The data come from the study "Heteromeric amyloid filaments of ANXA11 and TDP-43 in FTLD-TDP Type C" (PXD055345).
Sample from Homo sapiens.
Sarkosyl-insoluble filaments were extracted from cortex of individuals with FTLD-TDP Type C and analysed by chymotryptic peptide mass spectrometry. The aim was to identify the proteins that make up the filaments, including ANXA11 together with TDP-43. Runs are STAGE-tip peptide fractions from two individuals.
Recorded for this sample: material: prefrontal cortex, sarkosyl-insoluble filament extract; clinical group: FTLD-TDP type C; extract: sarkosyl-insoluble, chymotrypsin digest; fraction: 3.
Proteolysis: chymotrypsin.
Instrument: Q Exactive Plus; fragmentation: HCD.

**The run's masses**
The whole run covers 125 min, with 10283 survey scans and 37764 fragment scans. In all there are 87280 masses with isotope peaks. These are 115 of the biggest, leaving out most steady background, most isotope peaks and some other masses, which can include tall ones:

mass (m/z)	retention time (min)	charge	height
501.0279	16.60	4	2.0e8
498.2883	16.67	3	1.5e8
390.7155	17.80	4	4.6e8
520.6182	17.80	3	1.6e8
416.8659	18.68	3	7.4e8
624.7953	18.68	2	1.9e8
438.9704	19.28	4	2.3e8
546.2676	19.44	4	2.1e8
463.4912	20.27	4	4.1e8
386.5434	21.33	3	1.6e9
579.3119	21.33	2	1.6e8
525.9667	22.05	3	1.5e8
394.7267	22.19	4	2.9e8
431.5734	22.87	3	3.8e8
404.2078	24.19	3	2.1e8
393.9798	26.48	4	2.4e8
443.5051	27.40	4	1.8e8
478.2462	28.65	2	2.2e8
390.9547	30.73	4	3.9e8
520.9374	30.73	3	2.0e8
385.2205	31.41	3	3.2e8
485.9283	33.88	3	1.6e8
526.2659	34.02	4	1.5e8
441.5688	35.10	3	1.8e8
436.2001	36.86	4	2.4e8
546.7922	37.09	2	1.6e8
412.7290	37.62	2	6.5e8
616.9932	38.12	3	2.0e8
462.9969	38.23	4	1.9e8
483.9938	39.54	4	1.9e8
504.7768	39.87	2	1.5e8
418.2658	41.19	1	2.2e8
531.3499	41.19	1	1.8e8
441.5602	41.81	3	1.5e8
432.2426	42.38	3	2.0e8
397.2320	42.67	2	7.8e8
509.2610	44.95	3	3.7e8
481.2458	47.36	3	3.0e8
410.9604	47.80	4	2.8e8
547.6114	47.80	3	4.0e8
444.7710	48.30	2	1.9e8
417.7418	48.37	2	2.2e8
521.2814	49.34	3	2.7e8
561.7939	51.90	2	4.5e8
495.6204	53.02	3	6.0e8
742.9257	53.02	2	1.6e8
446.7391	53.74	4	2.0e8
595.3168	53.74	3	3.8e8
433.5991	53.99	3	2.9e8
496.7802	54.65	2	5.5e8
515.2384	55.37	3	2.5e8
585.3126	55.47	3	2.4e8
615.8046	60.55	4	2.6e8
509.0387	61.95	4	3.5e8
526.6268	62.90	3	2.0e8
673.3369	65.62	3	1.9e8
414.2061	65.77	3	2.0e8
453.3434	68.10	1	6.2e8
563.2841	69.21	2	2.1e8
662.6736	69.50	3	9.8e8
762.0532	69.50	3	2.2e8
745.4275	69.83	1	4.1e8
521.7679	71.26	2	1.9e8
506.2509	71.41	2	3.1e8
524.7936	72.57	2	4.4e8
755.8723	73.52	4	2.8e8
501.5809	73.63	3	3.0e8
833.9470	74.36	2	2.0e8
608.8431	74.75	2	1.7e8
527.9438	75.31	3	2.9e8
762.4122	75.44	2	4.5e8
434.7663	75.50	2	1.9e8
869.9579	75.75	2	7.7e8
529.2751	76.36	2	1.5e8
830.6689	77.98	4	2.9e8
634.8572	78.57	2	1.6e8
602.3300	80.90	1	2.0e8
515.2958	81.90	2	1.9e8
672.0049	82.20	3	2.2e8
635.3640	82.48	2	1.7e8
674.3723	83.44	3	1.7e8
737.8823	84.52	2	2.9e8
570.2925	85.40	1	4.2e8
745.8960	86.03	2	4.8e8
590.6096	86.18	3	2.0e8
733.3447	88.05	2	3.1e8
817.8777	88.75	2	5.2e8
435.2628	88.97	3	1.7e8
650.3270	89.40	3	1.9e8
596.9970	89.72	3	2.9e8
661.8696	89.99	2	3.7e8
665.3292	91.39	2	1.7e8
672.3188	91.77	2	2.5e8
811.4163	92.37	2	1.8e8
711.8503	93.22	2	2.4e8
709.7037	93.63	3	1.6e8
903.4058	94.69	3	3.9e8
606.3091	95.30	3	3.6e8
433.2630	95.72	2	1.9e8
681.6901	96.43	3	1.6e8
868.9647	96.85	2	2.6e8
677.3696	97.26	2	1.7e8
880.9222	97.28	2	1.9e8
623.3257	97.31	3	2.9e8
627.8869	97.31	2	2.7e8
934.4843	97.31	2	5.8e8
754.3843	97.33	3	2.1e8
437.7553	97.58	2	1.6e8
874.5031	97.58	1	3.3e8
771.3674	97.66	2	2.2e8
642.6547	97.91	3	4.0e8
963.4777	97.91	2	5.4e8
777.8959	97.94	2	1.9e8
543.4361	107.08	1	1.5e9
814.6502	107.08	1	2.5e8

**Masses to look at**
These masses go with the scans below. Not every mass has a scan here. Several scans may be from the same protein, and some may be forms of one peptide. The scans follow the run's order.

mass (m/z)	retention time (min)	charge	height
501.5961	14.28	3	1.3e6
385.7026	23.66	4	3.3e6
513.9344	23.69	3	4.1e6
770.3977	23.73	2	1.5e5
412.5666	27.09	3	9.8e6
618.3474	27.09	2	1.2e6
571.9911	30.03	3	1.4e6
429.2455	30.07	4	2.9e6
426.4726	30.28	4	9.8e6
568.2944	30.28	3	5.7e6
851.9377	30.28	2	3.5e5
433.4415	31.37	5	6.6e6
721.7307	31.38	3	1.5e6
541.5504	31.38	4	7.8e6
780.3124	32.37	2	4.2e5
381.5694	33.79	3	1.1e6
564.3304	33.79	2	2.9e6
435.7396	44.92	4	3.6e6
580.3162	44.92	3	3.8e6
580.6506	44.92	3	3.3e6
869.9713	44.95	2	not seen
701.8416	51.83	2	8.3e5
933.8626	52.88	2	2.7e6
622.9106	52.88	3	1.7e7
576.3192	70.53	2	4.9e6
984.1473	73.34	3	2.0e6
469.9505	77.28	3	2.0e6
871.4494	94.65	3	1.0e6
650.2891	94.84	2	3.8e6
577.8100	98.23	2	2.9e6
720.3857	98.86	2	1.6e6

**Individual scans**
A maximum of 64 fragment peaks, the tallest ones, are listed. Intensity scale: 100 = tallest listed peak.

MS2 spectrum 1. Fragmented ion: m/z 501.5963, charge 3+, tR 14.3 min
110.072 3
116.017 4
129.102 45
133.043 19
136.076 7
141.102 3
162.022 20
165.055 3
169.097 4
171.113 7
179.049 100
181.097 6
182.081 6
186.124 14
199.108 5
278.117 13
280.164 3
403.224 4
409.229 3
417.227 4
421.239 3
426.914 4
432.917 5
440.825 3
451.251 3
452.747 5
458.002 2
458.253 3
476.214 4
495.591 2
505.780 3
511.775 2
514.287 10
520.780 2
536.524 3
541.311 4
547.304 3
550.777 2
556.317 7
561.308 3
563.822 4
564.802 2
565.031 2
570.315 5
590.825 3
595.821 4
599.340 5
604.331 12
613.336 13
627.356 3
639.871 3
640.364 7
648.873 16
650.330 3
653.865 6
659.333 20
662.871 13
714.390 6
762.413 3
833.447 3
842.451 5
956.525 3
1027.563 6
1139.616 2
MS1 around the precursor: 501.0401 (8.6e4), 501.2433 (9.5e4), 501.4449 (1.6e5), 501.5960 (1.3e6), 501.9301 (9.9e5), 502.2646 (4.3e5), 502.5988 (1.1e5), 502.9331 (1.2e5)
Fragment assignments: 179.049 (y1 +C[Carbamidomethyl]) | 278.117 (y2 +V) | 476.214 (y4 +PT) | 659.333 (y12++) | 186.124 (b2 +GK) | 714.390 (b7) | 956.525 (b9 +KN) | 1027.563 (b10 +A) | 514.287 (b10++) | 613.336 (b12++ +PT) | 662.871 (b13++ +V) | 650.330 (y12-H2O++) | 169.097 (b2-NH3) | 604.331 (b12-H2O++) | 653.865 (b13-H2O++) | 495.591 (precursor-H2O+++) | 171.113 (internal PT-CO) | 181.097 (internal PT-H2O) | 199.108 (internal PT) | 133.043 (immonium C(cam))
Sequence: GKTGRVDKNAPTVC[Carbamidomethyl] - fairly high, 90%

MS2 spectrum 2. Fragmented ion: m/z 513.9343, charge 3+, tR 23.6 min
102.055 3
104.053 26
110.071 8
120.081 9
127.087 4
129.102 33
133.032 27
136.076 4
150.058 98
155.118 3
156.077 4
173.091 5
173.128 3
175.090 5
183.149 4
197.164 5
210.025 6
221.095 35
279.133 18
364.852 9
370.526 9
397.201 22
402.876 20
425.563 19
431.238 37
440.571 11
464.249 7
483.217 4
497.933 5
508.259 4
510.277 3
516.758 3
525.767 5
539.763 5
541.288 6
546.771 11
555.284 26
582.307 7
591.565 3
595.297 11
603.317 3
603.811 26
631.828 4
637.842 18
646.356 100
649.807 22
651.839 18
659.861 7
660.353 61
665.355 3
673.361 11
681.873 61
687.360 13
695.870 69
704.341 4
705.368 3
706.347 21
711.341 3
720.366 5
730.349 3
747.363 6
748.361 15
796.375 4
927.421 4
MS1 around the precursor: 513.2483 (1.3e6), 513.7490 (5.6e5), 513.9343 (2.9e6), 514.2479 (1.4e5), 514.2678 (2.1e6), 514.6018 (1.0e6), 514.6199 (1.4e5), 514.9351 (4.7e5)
Fragment assignments: 150.058 (y1 +M) | 221.095 (y2 +A) | 516.758 (y8++) | 649.807 (y10++ +HE) | 706.347 (y11++ +L) | 555.284 (b8++) | 603.811 (b9++ +P) | 660.353 (b10++ +I) | 695.870 (b11++ +A) | 546.771 (b8-NH3++) | 595.297 (b9-NH3++) | 651.839 (b10-NH3++) | 687.360 (b11-NH3++) | 508.259 (precursor-NH3+++) | 102.055 (immonium E) | 104.053 (immonium M) | 110.071 (immonium H)
Sequence: KLHERRC[Carbamidomethyl]EPIAM - high, 99%

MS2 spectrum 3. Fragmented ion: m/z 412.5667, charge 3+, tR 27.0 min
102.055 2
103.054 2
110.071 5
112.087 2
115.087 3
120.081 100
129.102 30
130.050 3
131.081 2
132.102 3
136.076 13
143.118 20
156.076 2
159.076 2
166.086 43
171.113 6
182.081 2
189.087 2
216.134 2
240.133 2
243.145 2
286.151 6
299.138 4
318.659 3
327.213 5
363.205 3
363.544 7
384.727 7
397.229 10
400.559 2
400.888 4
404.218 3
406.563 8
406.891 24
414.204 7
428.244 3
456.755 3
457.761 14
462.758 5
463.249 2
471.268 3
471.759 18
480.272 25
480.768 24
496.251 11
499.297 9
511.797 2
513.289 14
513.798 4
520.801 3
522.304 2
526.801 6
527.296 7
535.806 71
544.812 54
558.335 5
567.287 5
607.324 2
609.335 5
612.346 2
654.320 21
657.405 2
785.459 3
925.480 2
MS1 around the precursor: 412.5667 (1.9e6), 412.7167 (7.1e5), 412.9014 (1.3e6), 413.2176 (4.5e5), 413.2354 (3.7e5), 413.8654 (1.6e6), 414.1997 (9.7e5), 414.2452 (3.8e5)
Fragment assignments: 166.086 (y1 +F) | 130.050 (b1 +[Acetyl]-S) | 286.151 (b2 +R) | 414.204 (b3 +Q) | 612.346 (b5 +VV) | 384.727 (b6++ +R) | 428.244 (b7++ +S) | 471.759 (b8++ +S) | 535.806 (b9++ +K) | 363.205 (y3-H2O) | 607.324 (y5-NH3) | 496.251 (b4-NH3) | 925.480 (b8-NH3) | 462.758 (b8-H2O++) | 463.249 (b8-NH3++) | 526.801 (b9-H2O++) | 527.296 (b9-NH3++) | 102.055 (a1) | 406.563 (precursor-H2O+++) | 406.891 (precursor-NH3+++) | 216.134 (internal SK) | 112.087 (immonium R-NH3) | 120.081 (immonium F)
Sequence: [Acetyl]-SRQVVRSSKF - high, 99%

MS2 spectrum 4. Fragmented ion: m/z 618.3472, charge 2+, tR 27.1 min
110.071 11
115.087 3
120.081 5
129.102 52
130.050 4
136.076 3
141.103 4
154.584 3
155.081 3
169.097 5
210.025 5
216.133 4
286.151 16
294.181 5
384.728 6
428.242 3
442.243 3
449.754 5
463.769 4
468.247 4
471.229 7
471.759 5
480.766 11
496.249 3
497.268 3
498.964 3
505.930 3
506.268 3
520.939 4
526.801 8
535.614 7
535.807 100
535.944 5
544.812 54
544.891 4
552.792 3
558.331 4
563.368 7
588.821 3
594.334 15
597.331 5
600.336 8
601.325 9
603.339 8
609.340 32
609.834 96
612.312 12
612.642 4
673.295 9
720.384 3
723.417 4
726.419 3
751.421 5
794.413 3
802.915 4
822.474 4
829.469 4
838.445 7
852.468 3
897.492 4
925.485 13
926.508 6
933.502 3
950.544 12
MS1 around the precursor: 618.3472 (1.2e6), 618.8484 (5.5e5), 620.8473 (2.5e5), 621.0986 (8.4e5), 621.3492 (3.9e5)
Same neutral mass as scan 3, at another charge and at about the same time. The peaks in common include that scan's b1, b2, b6++, b7++, b8++ and b9++.
Fragment assignments: 294.181 (y2 +KF) | 468.247 (y4 +SS) | 723.417 (y6 +VR) | 950.544 (y8 +QV) | 130.050 (b1 +[Acetyl]-S) | 286.151 (b2 +R) | 384.728 (b6++) | 428.242 (b7++ +S) | 471.759 (b8++ +S) | 535.807 (b9++ +K) | 496.249 (b4-NH3) | 594.334 (b5-H2O) | 751.421 (b6-NH3) | 838.445 (b7-NH3) | 925.485 (b8-NH3) | 526.801 (b9-H2O++) | 609.340 (precursor-H2O++) | 609.834 (precursor-NH3++) | 216.133 (internal SK) | 120.081 (immonium F)
Sequence: [Acetyl]-SRQVVRSSKF - high, 99%

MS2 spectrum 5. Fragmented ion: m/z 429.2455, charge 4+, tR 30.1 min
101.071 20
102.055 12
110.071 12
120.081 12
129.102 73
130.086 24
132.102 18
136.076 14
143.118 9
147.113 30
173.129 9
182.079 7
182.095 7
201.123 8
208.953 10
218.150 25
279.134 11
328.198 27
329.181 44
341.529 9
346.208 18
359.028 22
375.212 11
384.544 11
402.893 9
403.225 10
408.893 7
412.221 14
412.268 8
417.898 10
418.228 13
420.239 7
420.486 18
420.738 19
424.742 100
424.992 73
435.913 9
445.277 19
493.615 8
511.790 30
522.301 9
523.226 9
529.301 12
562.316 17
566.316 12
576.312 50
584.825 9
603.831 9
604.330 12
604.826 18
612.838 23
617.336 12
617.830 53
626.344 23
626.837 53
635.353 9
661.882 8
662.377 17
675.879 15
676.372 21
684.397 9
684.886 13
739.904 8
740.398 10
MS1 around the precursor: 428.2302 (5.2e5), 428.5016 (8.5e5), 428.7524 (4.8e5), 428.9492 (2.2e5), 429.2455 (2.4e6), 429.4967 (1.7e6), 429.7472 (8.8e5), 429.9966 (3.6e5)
Fragment assignments: 147.113 (y1 +K) | 218.150 (y2 +A) | 346.208 (y3 +Q) | 445.277 (y4 +V) | 529.301 (y13+++) | 584.825 (b9++) | 635.353 (b10++ +T) | 684.886 (b11++ +V) | 129.102 (y1-H2O) | 130.086 (y1-NH3) | 201.123 (y2-NH3) | 328.198 (y3-H2O) | 329.181 (y3-NH3) | 120.081 (b2-H2O++) | 511.790 (b8-NH3++) | 576.312 (b9-NH3++) | 626.344 (b10-H2O++) | 626.837 (b10-NH3++) | 675.879 (b11-H2O++) | 676.372 (b11-NH3++) | 739.904 (b12-H2O++) | 740.398 (b12-NH3++) | 101.071 (a1) | 424.742 (precursor-H2O++++) | 424.992 (precursor-NH3++++) | 102.055 (immonium E)
Sequence: QKRLDRLEETVQAK - fairly high, 90%

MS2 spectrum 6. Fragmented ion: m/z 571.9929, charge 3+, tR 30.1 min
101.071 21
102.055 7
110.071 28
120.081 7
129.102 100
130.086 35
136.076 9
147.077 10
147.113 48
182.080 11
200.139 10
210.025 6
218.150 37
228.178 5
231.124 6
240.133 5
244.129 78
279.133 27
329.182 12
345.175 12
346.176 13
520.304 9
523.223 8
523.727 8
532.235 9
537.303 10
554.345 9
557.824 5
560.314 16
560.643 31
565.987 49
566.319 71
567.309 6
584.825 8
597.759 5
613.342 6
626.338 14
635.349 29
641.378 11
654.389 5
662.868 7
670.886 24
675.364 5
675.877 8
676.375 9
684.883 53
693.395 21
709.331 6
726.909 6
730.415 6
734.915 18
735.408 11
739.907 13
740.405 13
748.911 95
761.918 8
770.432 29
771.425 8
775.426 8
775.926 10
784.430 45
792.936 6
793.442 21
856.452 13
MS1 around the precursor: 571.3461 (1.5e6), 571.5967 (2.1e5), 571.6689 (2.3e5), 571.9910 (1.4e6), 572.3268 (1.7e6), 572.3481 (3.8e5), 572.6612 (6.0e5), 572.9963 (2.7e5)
Same neutral mass as scan 5, at another charge and at about the same time. Shared peaks include that scan's b9++, b10++, b11++, y1 and y2.
Fragment assignments: 147.113 (y1 +K) | 218.150 (y2 +A) | 675.364 (y6) | 537.303 (y9++ +RLE) | 641.378 (b5) | 520.304 (b8++ +RLE) | 584.825 (b9++ +E) | 635.349 (b10++ +T) | 684.883 (b11++ +V) | 748.911 (b12++ +Q) | 784.430 (b13++ +A) | 129.102 (y1-H2O) | 130.086 (y1-NH3) | 200.139 (y2-H2O) | 329.182 (y3-NH3) | 240.133 (b2-NH3) | 120.081 (b2-H2O++) | 626.338 (b10-H2O++) | 675.877 (b11-H2O++) | 676.375 (b11-NH3++) | 739.907 (b12-H2O++) | 740.405 (b12-NH3++) | 775.426 (b13-H2O++) | 101.071 (a1) | 565.987 (precursor-H2O+++) | 566.319 (precursor-NH3+++) | 102.055 (immonium E) | 775.926 (b13-H2O++ isotope)
Sequence: QKRLDRLEETVQAK - high, 99%

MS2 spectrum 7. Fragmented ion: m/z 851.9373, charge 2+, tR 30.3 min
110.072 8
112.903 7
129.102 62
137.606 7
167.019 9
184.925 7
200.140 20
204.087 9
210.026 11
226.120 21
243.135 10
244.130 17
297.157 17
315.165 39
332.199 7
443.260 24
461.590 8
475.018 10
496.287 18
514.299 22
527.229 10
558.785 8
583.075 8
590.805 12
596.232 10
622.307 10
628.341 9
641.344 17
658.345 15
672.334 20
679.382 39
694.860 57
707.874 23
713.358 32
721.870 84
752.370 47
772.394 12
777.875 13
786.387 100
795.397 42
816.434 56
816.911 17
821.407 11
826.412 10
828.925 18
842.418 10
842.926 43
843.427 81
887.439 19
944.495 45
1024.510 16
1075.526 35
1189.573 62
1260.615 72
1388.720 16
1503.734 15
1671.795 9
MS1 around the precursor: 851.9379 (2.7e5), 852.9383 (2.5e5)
Fragment assignments: 679.382 (y5) | 816.434 (y6 +H) | 944.495 (y7 +Q) | 1075.526 (y8 +M) | 1189.573 (y9 +N) | 1260.615 (y10 +A) | 1388.720 (y11 +K) | 694.860 (y11++) | 1503.734 (y12 +D) | 752.370 (y12++) | 200.140 (b2 +AK) | 315.165 (b3 +D) | 443.260 (b4 +K) | 514.299 (b5 +A) | 628.341 (b6 +N) | 887.439 (b8 +MQ) | 1024.510 (b9 +H) | 590.805 (b10++ +R) | 672.334 (b11++ +Y) | 721.870 (b12++ +V) | 786.387 (b13++ +E) | 243.135 (y2-H2O) | 622.307 (y10-NH3++) | 297.157 (b3-H2O) | 496.287 (b5-H2O) | 713.358 (b12-NH3++) | 777.875 (b13-NH3++) | 842.926 (precursor-H2O++) | 843.427 (precursor-NH3++) | 244.130 (internal KD) | 110.072 (immonium H)
Sequence: AKDKANMQHRYVEL - high, 99%

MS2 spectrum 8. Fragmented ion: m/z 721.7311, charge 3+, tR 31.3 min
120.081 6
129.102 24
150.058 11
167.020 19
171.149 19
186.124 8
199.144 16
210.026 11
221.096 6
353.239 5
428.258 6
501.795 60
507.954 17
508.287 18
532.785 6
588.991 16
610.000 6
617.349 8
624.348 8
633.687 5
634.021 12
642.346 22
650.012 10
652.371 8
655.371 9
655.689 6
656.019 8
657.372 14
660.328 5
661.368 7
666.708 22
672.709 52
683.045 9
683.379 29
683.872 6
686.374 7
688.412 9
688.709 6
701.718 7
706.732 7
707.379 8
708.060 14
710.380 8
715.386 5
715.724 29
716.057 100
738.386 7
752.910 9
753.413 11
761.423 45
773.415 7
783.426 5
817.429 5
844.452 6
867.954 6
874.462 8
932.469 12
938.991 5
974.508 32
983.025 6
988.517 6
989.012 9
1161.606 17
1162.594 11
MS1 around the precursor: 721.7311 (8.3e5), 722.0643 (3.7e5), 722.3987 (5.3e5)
Fragment assignments: 688.412 (y6) | 501.795 (y9++ +GTR) | 683.379 (y12++ +PHE) | 761.423 (y13++ +R) | 983.025 (y17++) | 655.689 (y17+++) | 688.709 (y18+++ +V) | 199.144 (b2 +VV) | 642.346 (b6) | 1161.606 (b10) | 738.386 (b13++ +GTR) | 752.910 (y13-NH3++) | 874.462 (y15-NH3++) | 938.991 (y16-NH3++) | 974.508 (y17-NH3++) | 171.149 (a2) | 715.724 (precursor-H2O+++) | 716.057 (precursor-NH3+++) | 120.081 (immonium F) | 656.019 (y17+++ isotope) | 753.413 (y13-NH3++ isotope)
Sequence: VVAEKDRPHEGTRPVRAVF - fairly high, 90%

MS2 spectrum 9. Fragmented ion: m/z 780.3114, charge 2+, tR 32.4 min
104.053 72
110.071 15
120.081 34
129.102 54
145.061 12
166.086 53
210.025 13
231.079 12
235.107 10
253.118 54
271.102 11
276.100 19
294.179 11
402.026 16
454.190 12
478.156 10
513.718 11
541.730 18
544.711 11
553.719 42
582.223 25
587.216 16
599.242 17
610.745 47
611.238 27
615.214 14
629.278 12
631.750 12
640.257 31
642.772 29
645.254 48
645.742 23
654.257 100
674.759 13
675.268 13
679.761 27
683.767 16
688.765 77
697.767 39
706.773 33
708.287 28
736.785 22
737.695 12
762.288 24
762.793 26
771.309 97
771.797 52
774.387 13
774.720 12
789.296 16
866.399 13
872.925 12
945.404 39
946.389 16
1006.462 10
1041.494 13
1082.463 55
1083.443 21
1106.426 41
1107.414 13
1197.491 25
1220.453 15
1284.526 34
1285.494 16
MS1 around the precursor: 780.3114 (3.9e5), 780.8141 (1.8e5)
Fragment assignments: 166.086 (y1 +F) | 253.118 (y2 +S) | 454.190 (y5 +GGS) | 789.296 (y8 +YGD) | 945.404 (y9 +R) | 1082.463 (y10 +H) | 541.730 (y10++) | 1197.491 (y11 +D) | 599.242 (y11++) | 1284.526 (y12 +S) | 642.772 (y12++) | 708.287 (y13++ +M) | 736.785 (y14++ +G) | 145.061 (b2 +SG) | 276.100 (b3 +M) | 478.156 (b5 +SD) | 615.214 (b6 +H) | 771.309 (b7 +R) | 1106.426 (b10 +YGD) | 553.719 (b10++) | 582.223 (b11++ +G) | 1220.453 (b12 +G) | 610.745 (b12++) | 654.257 (b13++ +S) | 697.767 (b14++ +S) | 235.107 (y2-H2O) | 544.711 (b10-H2O++) | 645.254 (b13-H2O++) | 645.742 (b13-NH3++) | 688.765 (b14-H2O++) | 771.797 (precursor-NH3++) | 104.053 (immonium M) | 110.071 (immonium H) | 120.081 (immonium F)
Sequence: SGMSDHRYGDGGSSF - high, 99%

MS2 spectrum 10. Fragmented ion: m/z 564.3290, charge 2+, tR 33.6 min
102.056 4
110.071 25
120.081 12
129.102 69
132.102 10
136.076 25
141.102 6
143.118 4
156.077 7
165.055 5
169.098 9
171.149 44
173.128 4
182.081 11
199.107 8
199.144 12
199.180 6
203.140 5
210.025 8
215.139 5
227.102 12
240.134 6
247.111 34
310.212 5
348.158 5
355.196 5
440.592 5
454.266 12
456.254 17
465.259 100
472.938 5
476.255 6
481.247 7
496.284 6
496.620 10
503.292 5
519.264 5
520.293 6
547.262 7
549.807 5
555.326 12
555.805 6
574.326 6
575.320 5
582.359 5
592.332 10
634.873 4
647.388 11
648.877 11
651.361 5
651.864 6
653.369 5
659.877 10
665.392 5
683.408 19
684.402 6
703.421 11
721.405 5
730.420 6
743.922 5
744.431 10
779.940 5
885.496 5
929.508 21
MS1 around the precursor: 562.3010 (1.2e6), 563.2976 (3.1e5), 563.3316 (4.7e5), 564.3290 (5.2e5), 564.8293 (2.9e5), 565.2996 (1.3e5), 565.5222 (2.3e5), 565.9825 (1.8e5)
Fragment assignments: 247.111 (y2 +PM) | 348.158 (y3 +T) | 476.255 (y4 +K) | 575.320 (y5 +V) | 703.421 (y6 +K) | 929.508 (y8 +PE) | 465.259 (y8++) | 199.144 (b2 +VV) | 456.254 (y8-H2O++) | 171.149 (a2) | 555.326 (precursor-H2O++) | 355.196 (internal PEK) | 454.266 (internal VPEK) | 582.359 (internal PEKVK) | 683.408 (internal PEKVKT) | 102.056 (immonium E)
Sequence: VVPEKVKTPM - high, 99%

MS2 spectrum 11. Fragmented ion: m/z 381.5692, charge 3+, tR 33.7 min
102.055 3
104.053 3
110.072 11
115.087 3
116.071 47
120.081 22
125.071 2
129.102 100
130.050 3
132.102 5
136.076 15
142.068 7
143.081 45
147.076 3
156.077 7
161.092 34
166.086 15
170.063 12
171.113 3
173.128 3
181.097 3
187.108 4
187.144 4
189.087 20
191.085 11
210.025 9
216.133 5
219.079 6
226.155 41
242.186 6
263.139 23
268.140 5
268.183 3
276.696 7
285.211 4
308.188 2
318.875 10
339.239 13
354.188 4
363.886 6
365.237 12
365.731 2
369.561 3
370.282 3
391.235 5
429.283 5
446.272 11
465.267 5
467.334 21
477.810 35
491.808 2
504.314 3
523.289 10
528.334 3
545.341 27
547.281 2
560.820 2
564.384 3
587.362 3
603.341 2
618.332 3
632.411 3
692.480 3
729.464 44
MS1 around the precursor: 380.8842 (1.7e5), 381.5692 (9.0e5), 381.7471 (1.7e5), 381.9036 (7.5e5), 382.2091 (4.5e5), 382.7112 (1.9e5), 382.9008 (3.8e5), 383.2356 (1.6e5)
Fragment assignments: 166.086 (y1 +F) | 263.139 (y2 +P) | 391.235 (y3 +K) | 504.314 (y4 +L) | 632.411 (y5 +K) | 729.464 (y6 +P) | 365.237 (y6++) | 429.283 (y7++ +K) | 477.810 (y8++ +P) | 318.875 (y8+++) | 528.334 (y9++ +T) | 189.087 (b2 +ST) | 161.092 (a2) | 339.239 (internal PKL) | 370.282 (internal KLK) | 467.334 (internal KPKL) | 564.384 (internal PKPKL) | 692.480 (internal PKPKLK) | 120.081 (immonium F)
Sequence: STPKPKLKPF - high, 99%

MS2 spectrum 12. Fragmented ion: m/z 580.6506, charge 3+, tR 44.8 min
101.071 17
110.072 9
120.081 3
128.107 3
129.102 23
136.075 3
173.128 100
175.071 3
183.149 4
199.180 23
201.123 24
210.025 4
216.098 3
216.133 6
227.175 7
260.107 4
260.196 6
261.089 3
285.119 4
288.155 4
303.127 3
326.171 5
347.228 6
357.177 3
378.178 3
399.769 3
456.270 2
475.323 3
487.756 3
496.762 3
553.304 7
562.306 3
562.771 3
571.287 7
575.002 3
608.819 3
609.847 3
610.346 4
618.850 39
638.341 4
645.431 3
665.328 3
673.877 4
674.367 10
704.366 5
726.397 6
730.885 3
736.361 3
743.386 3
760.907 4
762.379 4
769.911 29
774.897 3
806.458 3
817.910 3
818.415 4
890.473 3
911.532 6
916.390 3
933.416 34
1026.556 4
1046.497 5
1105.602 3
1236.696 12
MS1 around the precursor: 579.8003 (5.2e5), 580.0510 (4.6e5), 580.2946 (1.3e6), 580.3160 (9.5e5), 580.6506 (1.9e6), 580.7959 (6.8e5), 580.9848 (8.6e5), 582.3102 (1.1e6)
Fragment assignments: 260.196 (y2 +KL) | 347.228 (y3 +S) | 475.323 (y4 +K) | 645.431 (y6 +GI) | 911.532 (y8 +HE) | 456.270 (y8++) | 1026.556 (y9 +D) | 1236.696 (y11 +PI) | 618.850 (y11++) | 726.397 (y13++ +SQ) | 769.911 (y14++ +S) | 201.123 (b2 +SL) | 288.155 (b3 +S) | 609.847 (y11-H2O++) | 673.877 (y12-H2O++) | 674.367 (y12-NH3++) | 760.907 (y14-H2O++) | 357.177 (b4-H2O) | 173.128 (a2) | 175.071 (internal SS) | 216.098 (internal SQ) | 216.133 (internal KS) | 285.119 (internal SSQ-H2O) | 303.127 (internal SSQ) | 326.171 (internal PID) | 101.071 (immonium Q) | 110.072 (immonium H) | 610.346 (y11-H2O++ isotope)
Sequence: SLSSQPIDHEGIKSKL with an M+1 precursor - high, 99%

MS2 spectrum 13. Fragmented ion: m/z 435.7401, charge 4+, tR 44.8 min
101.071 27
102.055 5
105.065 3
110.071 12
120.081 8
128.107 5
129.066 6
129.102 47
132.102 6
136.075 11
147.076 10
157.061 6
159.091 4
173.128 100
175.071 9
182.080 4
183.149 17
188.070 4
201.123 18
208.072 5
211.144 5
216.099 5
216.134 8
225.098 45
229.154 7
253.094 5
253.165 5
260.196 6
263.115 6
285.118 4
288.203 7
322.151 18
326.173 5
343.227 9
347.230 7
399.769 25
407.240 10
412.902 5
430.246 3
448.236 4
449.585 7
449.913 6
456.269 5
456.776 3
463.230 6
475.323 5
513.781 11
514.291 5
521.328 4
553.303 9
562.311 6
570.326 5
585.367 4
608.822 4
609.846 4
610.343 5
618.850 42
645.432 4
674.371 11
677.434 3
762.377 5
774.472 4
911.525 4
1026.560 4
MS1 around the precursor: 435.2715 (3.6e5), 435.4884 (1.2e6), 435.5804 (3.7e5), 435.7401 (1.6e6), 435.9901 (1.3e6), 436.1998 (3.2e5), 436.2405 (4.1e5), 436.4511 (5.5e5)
Fragment assignments: 132.102 (y1 +L) | 260.196 (y2 +K) | 347.230 (y3 +S) | 475.323 (y4 +K) | 645.432 (y6 +GI) | 774.472 (y7 +E) | 911.525 (y8 +H) | 456.269 (y8++) | 1026.560 (y9 +D) | 513.781 (y9++) | 570.326 (y10++ +I) | 618.850 (y11++ +P) | 412.902 (y11+++) | 201.123 (b2 +SL) | 609.846 (y11-H2O++) | 610.343 (y11-NH3++) | 674.371 (y12-NH3++) | 173.128 (a2) | 326.173 (internal PID) | 463.230 (internal PIDH) | 101.071 (immonium Q) | 102.055 (immonium E) | 110.071 (immonium H)
Sequence: SLSSQPIDHEGIKSKL with an M+1 precursor - high, 99%

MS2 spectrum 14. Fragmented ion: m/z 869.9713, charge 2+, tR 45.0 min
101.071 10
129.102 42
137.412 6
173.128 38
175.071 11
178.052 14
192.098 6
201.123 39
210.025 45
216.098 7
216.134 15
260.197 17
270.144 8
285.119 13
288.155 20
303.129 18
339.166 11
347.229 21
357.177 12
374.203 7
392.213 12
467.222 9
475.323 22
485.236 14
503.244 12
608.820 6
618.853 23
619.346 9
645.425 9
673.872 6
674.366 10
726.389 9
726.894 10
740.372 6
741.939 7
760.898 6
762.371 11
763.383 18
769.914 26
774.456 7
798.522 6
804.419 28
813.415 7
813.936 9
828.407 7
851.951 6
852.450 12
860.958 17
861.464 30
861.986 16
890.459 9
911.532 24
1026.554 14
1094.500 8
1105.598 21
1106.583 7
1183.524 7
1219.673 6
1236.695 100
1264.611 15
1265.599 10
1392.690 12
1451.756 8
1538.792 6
Fragment assignments: 260.197 (y2 +KL) | 347.229 (y3 +S) | 475.323 (y4 +K) | 645.425 (y6 +GI) | 911.532 (y8 +HE) | 1026.554 (y9 +D) | 1236.695 (y11 +PI) | 618.853 (y11++) | 1451.756 (y13 +SQ) | 726.389 (y13++) | 1538.792 (y14 +S) | 769.914 (y14++) | 201.123 (b2 +SL) | 288.155 (b3 +S) | 503.244 (b5 +SQ) | 828.407 (b8 +PID) | 1094.500 (b10 +HE) | 1264.611 (b12 +GI) | 1392.690 (b13 +K) | 740.372 (b14++ +S) | 804.419 (b15++ +K) | 1219.673 (y11-NH3) | 673.872 (y12-H2O++) | 674.366 (y12-NH3++) | 760.898 (y14-H2O++) | 270.144 (b3-H2O) | 357.177 (b4-H2O) | 485.236 (b5-H2O) | 173.128 (a2) | 860.958 (precursor-H2O++) | 861.464 (precursor-NH3++) | 175.071 (internal SS) | 216.098 (internal SQ) | 216.134 (internal KS) | 285.119 (internal SSQ-H2O) | 303.129 (internal SSQ) | 101.071 (immonium Q) | 726.894 (y13++ isotope)
Sequence: SLSSQPIDHEGIKSKL - high, 99%

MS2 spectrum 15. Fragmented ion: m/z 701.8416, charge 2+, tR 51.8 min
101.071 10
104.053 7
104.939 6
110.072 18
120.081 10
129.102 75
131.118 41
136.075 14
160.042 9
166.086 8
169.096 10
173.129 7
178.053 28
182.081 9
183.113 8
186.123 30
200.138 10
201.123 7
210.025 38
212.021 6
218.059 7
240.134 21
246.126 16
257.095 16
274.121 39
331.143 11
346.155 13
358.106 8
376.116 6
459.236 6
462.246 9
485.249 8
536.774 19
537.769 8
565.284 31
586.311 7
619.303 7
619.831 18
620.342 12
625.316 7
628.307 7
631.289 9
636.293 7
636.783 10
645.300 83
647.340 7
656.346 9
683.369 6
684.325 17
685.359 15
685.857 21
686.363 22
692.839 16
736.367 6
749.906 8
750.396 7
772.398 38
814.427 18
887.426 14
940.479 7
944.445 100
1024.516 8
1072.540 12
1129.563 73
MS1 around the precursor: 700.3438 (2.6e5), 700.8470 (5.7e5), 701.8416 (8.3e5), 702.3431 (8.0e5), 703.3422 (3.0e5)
Fragment assignments: 166.086 (y1 +F) | 485.249 (y3 +RY) | 685.359 (y5 +SI) | 772.398 (y6 +S) | 887.426 (y7 +D) | 944.445 (y8 +G) | 1072.540 (y9 +K) | 536.774 (y9++) | 1129.563 (y10 +G) | 565.284 (y10++) | 645.300 (y11++ +C[Carbamidomethyl]) | 274.121 (b2 +LC[Carbamidomethyl]) | 331.143 (b3 +G) | 459.236 (b4 +K) | 631.289 (b6 +GD) | 537.769 (b10++) | 619.303 (b11++ +Y) | 636.293 (y11-H2O++) | 636.783 (y11-NH3++) | 246.126 (a2) | 692.839 (precursor-H2O++) | 173.129 (internal SI-CO) | 183.113 (internal SI-H2O) | 186.123 (internal GK) | 201.123 (internal SI) | 218.059 (internal C[Carbamidomethyl]G) | 346.155 (internal C[Carbamidomethyl]GK) | 120.081 (immonium F) | 136.075 (immonium Y)
Sequence: LC[Carbamidomethyl]GKGDSSIRYF - high, 99%

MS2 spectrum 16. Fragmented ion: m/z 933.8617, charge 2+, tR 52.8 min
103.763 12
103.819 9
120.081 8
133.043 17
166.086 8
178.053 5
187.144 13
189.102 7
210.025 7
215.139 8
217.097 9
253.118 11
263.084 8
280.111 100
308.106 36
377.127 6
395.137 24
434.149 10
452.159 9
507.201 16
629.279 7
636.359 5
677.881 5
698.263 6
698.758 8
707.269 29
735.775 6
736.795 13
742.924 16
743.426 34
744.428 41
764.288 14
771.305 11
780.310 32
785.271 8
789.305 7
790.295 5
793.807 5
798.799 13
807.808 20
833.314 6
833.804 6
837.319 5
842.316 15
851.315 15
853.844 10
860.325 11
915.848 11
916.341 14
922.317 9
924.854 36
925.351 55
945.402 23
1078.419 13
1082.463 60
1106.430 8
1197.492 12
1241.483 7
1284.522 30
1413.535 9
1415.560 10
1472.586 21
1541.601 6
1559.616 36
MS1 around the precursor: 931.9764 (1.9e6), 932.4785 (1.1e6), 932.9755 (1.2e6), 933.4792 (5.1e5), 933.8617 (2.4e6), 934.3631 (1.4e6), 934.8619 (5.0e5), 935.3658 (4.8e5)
Against scan 9, this peptide measures about 307.10 Da heavier. Shared peaks include scan 9's y1, y2, y8, y9, y10, y11, y12 and y14++. Moved by the same mass, divided by the ion's charge: that scan's b2 to 452.159 (b4 here), b6 to 922.317 (b8 here), b7 to 1078.419 (b9 here), b10 to 1413.535 (b12 here), b10++ to 707.269 (b12++ here).
Fragment assignments: 166.086 (y1 +F) | 253.118 (y2 +S) | 789.305 (y8) | 945.402 (y9 +R) | 1082.463 (y10 +H) | 1197.492 (y11 +D) | 1284.522 (y12 +S) | 1415.560 (y13 +M) | 1472.586 (y14 +G) | 736.795 (y14++) | 1559.616 (y15 +S) | 780.310 (y15++) | 853.844 (y16++ +F) | 308.106 (b2 +C[Carbamidomethyl]F) | 395.137 (b3 +S) | 452.159 (b4 +G) | 922.317 (b8) | 1078.419 (b9 +R) | 1241.483 (b10 +Y) | 1413.535 (b12 +GD) | 707.269 (b12++) | 735.775 (b13++ +G) | 764.288 (b14++ +G) | 807.808 (b15++ +S) | 851.315 (b16++ +S) | 1541.601 (y15-H2O) | 377.127 (b3-H2O) | 434.149 (b4-H2O) | 698.263 (b12-H2O++) | 698.758 (b12-NH3++) | 798.799 (b15-H2O++) | 842.316 (b16-H2O++) | 133.043 (a1) | 280.111 (a2) | 924.854 (precursor-H2O++) | 925.351 (precursor-NH3++) | 120.081 (immonium F)
Sequence: C[Carbamidomethyl]FSGMSDHRYGDGGSSF - high, 99%

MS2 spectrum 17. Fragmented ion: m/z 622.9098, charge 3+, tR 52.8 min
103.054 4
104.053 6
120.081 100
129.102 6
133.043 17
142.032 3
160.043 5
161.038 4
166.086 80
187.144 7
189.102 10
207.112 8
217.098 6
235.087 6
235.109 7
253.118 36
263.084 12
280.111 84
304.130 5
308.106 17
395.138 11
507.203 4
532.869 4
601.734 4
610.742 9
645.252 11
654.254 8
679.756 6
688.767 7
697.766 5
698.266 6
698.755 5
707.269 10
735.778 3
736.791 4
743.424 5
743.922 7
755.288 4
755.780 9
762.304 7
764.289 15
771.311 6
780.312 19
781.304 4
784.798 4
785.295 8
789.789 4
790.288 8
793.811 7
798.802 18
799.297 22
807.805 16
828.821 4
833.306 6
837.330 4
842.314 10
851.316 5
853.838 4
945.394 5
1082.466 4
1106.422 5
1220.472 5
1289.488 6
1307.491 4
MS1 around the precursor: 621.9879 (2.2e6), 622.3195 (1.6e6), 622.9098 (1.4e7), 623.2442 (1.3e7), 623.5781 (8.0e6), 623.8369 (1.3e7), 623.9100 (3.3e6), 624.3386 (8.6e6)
The same neutral mass as scan 16, in a different charge state and at about the same time. Recurring here: that scan's b15++, b16++, y1, y2, y10, y14++, y15++ and y16++.
Fragment assignments: 166.086 (y1 +F) | 253.118 (y2 +S) | 1082.466 (y10) | 736.791 (y14++) | 780.312 (y15++ +S) | 853.838 (y16++ +F) | 308.106 (b2 +C[Carbamidomethyl]F) | 395.138 (b3 +S) | 707.269 (b12++) | 735.778 (b13++ +G) | 764.289 (b14++ +G) | 807.805 (b15++ +S) | 851.316 (b16++ +S) | 235.109 (y2-H2O) | 771.311 (y15-H2O++) | 698.266 (b12-H2O++) | 698.755 (b12-NH3++) | 755.288 (b14-H2O++) | 755.780 (b14-NH3++) | 798.802 (b15-H2O++) | 799.297 (b15-NH3++) | 842.314 (b16-H2O++) | 133.043 (a1) | 280.111 (a2) | 104.053 (immonium M) | 120.081 (immonium F)
Sequence: C[Carbamidomethyl]FSGMSDHRYGDGGSSF - high, 99%

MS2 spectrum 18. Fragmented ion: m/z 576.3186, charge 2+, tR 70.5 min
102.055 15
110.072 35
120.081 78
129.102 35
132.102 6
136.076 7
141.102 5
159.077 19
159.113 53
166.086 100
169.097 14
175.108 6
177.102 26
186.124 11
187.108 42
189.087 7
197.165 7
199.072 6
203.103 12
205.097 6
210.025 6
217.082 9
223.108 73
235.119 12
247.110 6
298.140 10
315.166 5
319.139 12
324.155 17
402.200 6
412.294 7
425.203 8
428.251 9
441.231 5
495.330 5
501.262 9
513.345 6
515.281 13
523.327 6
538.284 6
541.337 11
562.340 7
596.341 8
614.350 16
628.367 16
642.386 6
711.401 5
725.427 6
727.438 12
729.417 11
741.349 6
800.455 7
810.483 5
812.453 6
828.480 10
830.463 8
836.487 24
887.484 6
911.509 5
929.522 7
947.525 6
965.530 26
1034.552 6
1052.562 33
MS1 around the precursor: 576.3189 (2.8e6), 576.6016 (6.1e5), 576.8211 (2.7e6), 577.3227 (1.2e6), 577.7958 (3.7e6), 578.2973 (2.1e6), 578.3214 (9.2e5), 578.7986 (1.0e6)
Fragment assignments: 166.086 (y1 +F) | 223.108 (y2 +G) | 324.155 (y3 +T) | 425.203 (y4 +T) | 538.284 (y5 +L) | 836.487 (y8 +GKI) | 965.530 (y9 +E) | 1052.562 (y10 +S) | 187.108 (b2 +VS) | 501.262 (b5 +EGK) | 614.350 (b6 +I) | 727.438 (b7 +L) | 828.480 (b8 +T) | 929.522 (b9 +T) | 205.097 (y2-H2O) | 947.525 (y9-H2O) | 1034.552 (y10-H2O) | 169.097 (b2-H2O) | 298.140 (b3-H2O) | 596.341 (b6-H2O) | 159.113 (a2) | 159.077 (internal TG) | 175.108 (internal TT-CO) | 186.124 (internal GK) | 189.087 (internal SE-CO) | 199.072 (internal SE-H2O) | 203.103 (internal TT) | 217.082 (internal SE) | 315.166 (internal EGK) | 402.200 (internal SEGK) | 412.294 (internal GKIL) | 428.251 (internal EGKI) | 102.055 (immonium E) | 120.081 (immonium F)
Sequence: VSEGKILTTGF - high, 99%

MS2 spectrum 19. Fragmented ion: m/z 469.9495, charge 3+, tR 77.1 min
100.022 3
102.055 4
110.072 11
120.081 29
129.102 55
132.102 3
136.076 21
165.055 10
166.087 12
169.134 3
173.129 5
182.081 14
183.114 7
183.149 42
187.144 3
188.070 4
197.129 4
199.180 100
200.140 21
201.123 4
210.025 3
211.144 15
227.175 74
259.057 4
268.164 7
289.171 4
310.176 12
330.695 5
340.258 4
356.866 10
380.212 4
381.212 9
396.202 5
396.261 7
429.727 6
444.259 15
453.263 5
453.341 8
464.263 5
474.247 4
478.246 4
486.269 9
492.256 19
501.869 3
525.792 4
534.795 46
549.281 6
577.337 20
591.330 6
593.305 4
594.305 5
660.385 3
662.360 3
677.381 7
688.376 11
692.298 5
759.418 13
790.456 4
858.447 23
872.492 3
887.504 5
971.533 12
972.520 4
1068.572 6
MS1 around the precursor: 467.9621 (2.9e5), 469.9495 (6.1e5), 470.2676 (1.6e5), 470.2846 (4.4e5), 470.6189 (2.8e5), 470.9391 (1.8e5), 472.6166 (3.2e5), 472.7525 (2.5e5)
Fragment assignments: 182.081 (y1 +Y) | 310.176 (y2 +K) | 381.212 (y3 +A) | 577.337 (y5 +PV) | 289.171 (y5++) | 858.447 (y8 +GSH) | 429.727 (y8++) | 971.533 (y9 +L) | 486.269 (y9++) | 534.795 (y10++ +P) | 356.866 (y10+++) | 227.175 (b2 +LI) | 340.258 (b3 +I) | 525.792 (y10-H2O++) | 199.180 (a2) | 169.134 (internal PV-CO) | 183.149 (internal IP-CO) | 197.129 (internal PV) | 200.140 (internal AK) | 211.144 (internal IP) | 268.164 (internal PLG) | 396.261 (internal PVAK) | 492.256 (internal PLGSH) | 110.072 (immonium H) | 136.076 (immonium Y)
Sequence: LIIPLGSHPVAKY - high, 99%

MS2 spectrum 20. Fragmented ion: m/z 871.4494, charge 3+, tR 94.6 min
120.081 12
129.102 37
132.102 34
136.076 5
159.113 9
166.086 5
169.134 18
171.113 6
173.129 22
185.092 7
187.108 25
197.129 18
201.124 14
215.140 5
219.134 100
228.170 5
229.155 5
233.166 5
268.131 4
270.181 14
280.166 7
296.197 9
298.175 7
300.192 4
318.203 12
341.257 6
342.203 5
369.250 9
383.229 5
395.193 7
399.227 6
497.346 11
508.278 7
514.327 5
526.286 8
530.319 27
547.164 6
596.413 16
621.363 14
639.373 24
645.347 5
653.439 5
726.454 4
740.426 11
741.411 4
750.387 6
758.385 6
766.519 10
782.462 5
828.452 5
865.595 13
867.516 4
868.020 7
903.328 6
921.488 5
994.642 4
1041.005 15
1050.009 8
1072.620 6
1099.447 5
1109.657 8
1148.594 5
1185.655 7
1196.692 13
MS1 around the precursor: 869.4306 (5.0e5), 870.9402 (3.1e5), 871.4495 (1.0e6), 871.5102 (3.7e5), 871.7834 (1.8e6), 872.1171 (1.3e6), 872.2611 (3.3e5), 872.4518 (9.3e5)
Fragment assignments: 132.102 (y1 +L) | 219.134 (y2 +S) | 318.203 (y3 +V) | 514.327 (y5 +PV) | 171.113 (b2 +IG) | 270.181 (b3 +V) | 369.250 (b4 +V) | 497.346 (b5 +K) | 596.413 (b6 +V) | 653.439 (b7 +G) | 766.519 (b8 +L) | 865.595 (b9 +V) | 994.642 (b10 +E) | 1109.657 (b11 +D) | 1196.692 (b12 +S) | 741.411 (b15++ +PST) | 1050.009 (b22++) | 201.124 (y2-H2O) | 300.192 (y3-H2O) | 1041.005 (b22-H2O++) | 341.257 (a4) | 159.113 (internal VS-CO) | 169.134 (internal PV-CO) | 185.092 (internal SP) | 187.108 (internal VS) | 197.129 (internal PV) | 228.170 (internal VK) | 296.197 (internal PVV) | 342.203 (internal LVE) | 383.229 (internal SPVV) | 399.227 (internal GLVE)
Sequence: IGVVKVGLVEDSPSTAGDGDDSPVVSL - high, 99%

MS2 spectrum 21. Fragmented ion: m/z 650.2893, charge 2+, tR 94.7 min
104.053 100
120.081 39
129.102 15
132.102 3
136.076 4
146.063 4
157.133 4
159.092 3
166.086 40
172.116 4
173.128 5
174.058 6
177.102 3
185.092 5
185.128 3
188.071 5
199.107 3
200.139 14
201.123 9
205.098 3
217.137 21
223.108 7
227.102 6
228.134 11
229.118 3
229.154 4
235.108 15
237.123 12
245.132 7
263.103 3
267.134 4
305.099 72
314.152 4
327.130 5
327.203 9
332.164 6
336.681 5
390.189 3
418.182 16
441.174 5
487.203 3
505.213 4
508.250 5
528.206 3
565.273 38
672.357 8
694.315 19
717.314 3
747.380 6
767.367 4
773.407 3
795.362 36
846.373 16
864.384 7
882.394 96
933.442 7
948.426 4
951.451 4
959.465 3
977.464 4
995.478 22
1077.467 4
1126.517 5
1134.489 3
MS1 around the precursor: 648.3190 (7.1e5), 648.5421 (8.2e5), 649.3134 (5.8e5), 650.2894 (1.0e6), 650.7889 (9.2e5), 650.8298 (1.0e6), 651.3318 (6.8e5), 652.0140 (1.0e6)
Fragment assignments: 166.086 (y1 +F) | 223.108 (y2 +G) | 508.250 (y4 +RE) | 565.273 (y5 +G) | 694.315 (y6 +E) | 795.362 (y7 +T) | 882.394 (y8 +S) | 995.478 (y9 +L) | 1126.517 (y10 +M) | 174.058 (b1 +[Acetyl]-M) | 305.099 (b2 +M) | 418.182 (b3 +L) | 505.213 (b4 +S) | 948.426 (b8) | 1077.467 (b9 +E) | 1134.489 (b10 +G) | 205.098 (y2-H2O) | 864.384 (y8-H2O) | 977.464 (y9-H2O) | 487.203 (b4-H2O) | 146.063 (a1) | 390.189 (a3) | 173.128 (internal LS-CO) | 201.123 (internal LS) | 217.137 (internal ML-CO) | 245.132 (internal ML) | 314.152 (internal MLS-H2O) | 332.164 (internal MLS) | 104.053 (immonium M) | 120.081 (immonium F)
Sequence: [Acetyl]-MMLSTEGREGF - high, 99%

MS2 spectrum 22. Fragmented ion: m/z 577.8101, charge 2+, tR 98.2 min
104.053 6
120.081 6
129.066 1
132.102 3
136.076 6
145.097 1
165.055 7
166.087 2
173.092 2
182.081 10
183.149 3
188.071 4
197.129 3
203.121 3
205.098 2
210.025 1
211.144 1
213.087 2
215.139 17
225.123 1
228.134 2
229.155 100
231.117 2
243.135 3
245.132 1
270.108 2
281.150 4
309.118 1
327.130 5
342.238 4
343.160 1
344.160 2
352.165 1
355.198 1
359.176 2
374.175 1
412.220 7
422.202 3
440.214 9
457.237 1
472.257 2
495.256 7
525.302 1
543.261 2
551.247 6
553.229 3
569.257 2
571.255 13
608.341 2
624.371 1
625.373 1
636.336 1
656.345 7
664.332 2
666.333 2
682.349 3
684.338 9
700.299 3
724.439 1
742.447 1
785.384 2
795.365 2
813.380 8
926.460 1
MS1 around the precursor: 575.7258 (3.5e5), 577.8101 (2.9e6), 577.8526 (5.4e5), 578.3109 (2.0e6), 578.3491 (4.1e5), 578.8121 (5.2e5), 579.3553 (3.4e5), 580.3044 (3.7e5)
Fragment assignments: 132.102 (y1 +L) | 229.155 (y2 +P) | 342.238 (y3 +L) | 243.135 (b2 +EI) | 569.257 (b6) | 682.349 (b7 +L) | 813.380 (b8 +M) | 926.460 (b9 +L) | 211.144 (y2-H2O) | 225.123 (b2-H2O) | 551.247 (b6-H2O) | 664.332 (b7-H2O) | 795.365 (b8-H2O) | 215.139 (a2) | 785.384 (a8) | 213.087 (internal PD) | 228.134 (internal GGL) | 245.132 (internal LM) | 270.108 (internal PDG) | 327.130 (internal PDGG) | 343.160 (internal DGGL) | 359.176 (internal GGLM) | 440.214 (internal PDGGL) | 571.255 (internal PDGGLM) | 104.053 (immonium M)
Sequence: EIPDGGLMLPL - high, 99%

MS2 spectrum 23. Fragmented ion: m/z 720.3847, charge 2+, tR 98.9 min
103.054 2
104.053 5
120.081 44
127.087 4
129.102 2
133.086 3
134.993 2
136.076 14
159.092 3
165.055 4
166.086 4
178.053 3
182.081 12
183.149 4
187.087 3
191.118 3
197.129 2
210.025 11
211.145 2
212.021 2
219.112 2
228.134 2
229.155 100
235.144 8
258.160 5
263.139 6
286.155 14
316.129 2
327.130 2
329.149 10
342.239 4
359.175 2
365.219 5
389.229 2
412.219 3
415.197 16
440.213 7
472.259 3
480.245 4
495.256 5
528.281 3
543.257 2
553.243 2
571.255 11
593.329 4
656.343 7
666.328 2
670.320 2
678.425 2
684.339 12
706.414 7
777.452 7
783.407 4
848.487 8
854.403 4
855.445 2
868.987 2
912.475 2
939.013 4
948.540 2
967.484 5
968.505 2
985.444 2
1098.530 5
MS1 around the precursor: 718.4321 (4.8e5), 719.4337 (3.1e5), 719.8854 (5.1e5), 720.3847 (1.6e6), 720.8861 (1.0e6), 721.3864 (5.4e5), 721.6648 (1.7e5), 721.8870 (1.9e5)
Compared with scan 22, this peptide measures about 285.15 Da heavier. The peaks in common include that scan's y2 and y3. Shifted by that mass: that scan's b2 to 528.281 (b4 here), b6 to 854.403 (b8 here), b7 to 967.484 (b9 here), b8 to 1098.530 (b10 here).
Fragment assignments: 229.155 (y2 +PL) | 342.239 (y3 +L) | 286.155 (b2 +VW) | 415.197 (b3 +E) | 528.281 (b4 +I) | 854.403 (b8) | 967.484 (b9 +L) | 1098.530 (b10 +M) | 211.145 (y2-H2O) | 258.160 (a2) | 228.134 (internal GGL) | 327.130 (internal PDGG) | 359.175 (internal GGLM) | 440.213 (internal PDGGL) | 571.255 (internal PDGGLM) | 104.053 (immonium M) | 159.092 (immonium W)
Sequence: VWEIPDGGLMLPL - high, 99%

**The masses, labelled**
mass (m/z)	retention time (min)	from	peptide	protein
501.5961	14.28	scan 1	GKTGRVDKNAPTVC[Carbamidomethyl]	CORO1A
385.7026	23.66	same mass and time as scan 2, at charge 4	KLHERRC[Carbamidomethyl]EPIAM	CORO1A
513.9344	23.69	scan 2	KLHERRC[Carbamidomethyl]EPIAM	CORO1A
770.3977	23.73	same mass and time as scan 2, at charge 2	KLHERRC[Carbamidomethyl]EPIAM	CORO1A
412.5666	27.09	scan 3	[Acetyl]-SRQVVRSSKF	CORO1A
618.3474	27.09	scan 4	[Acetyl]-SRQVVRSSKF	CORO1A
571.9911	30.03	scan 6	QKRLDRLEETVQAK	CORO1A
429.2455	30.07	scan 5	QKRLDRLEETVQAK	CORO1A
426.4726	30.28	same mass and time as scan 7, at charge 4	AKDKANMQHRYVEL	HNRNPH2
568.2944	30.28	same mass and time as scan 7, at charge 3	AKDKANMQHRYVEL	HNRNPH2
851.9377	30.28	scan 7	AKDKANMQHRYVEL	HNRNPH2
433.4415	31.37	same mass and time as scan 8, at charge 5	VVAEKDRPHEGTRPVRAVF	CORO1A
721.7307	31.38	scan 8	VVAEKDRPHEGTRPVRAVF	CORO1A
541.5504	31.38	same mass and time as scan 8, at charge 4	VVAEKDRPHEGTRPVRAVF	CORO1A
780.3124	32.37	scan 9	SGMSDHRYGDGGSSF	HNRNPH2
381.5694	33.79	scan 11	STPKPKLKPF	PACS1
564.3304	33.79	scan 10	VVPEKVKTPM	PACS1
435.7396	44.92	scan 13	SLSSQPIDHEGIKSKL with an M+1 precursor	PACS1
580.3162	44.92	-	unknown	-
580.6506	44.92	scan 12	SLSSQPIDHEGIKSKL with an M+1 precursor	PACS1
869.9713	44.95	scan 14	SLSSQPIDHEGIKSKL	PACS1
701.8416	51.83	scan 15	LC[Carbamidomethyl]GKGDSSIRYF	CORO1A (or a close relative)
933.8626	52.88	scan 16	C[Carbamidomethyl]FSGMSDHRYGDGGSSF	HNRNPH2
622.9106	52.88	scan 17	C[Carbamidomethyl]FSGMSDHRYGDGGSSF	HNRNPH2
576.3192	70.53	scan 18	VSEGKILTTGF	CORO1A
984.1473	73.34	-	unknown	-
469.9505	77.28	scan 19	LIIPLGSHPVAKY	PACS1
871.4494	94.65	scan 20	IGVVKVGLVEDSPSTAGDGDDSPVVSL	PACS1
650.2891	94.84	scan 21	[Acetyl]-MMLSTEGREGF	HNRNPH2
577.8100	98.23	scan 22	EIPDGGLMLPL	CORO1A
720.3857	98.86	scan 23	VWEIPDGGLMLPL	CORO1A

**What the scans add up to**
- Scans 1, 2, 3, 4, 5, 6, 8, 15, 18, 22 and 23: 9 peptides of Coronin-1A (CORO1A, P31146). These scans cover residues 2-11, 65-78, 108-120, 210-239, 284-295, 339-350 and 448-461 of its 461 residues. 1 of the peptides could also come from a close relative.
- Scans 7, 9, 16, 17 and 21: 4 peptides of Heterogeneous nuclear ribonucleoprotein H2 (HNRNPH2, P55795). These scans cover residues 1-11, 267-283 and 346-359 of its 449 residues.
- Scans 10, 11, 12, 13, 14, 19 and 20: 5 peptides of Phosphofurin acidic cluster sorting protein 1 (PACS1, Q6VY07). These scans cover residues 252-267, 393-402, 474-483, 660-672 and 749-775 of its 963 residues.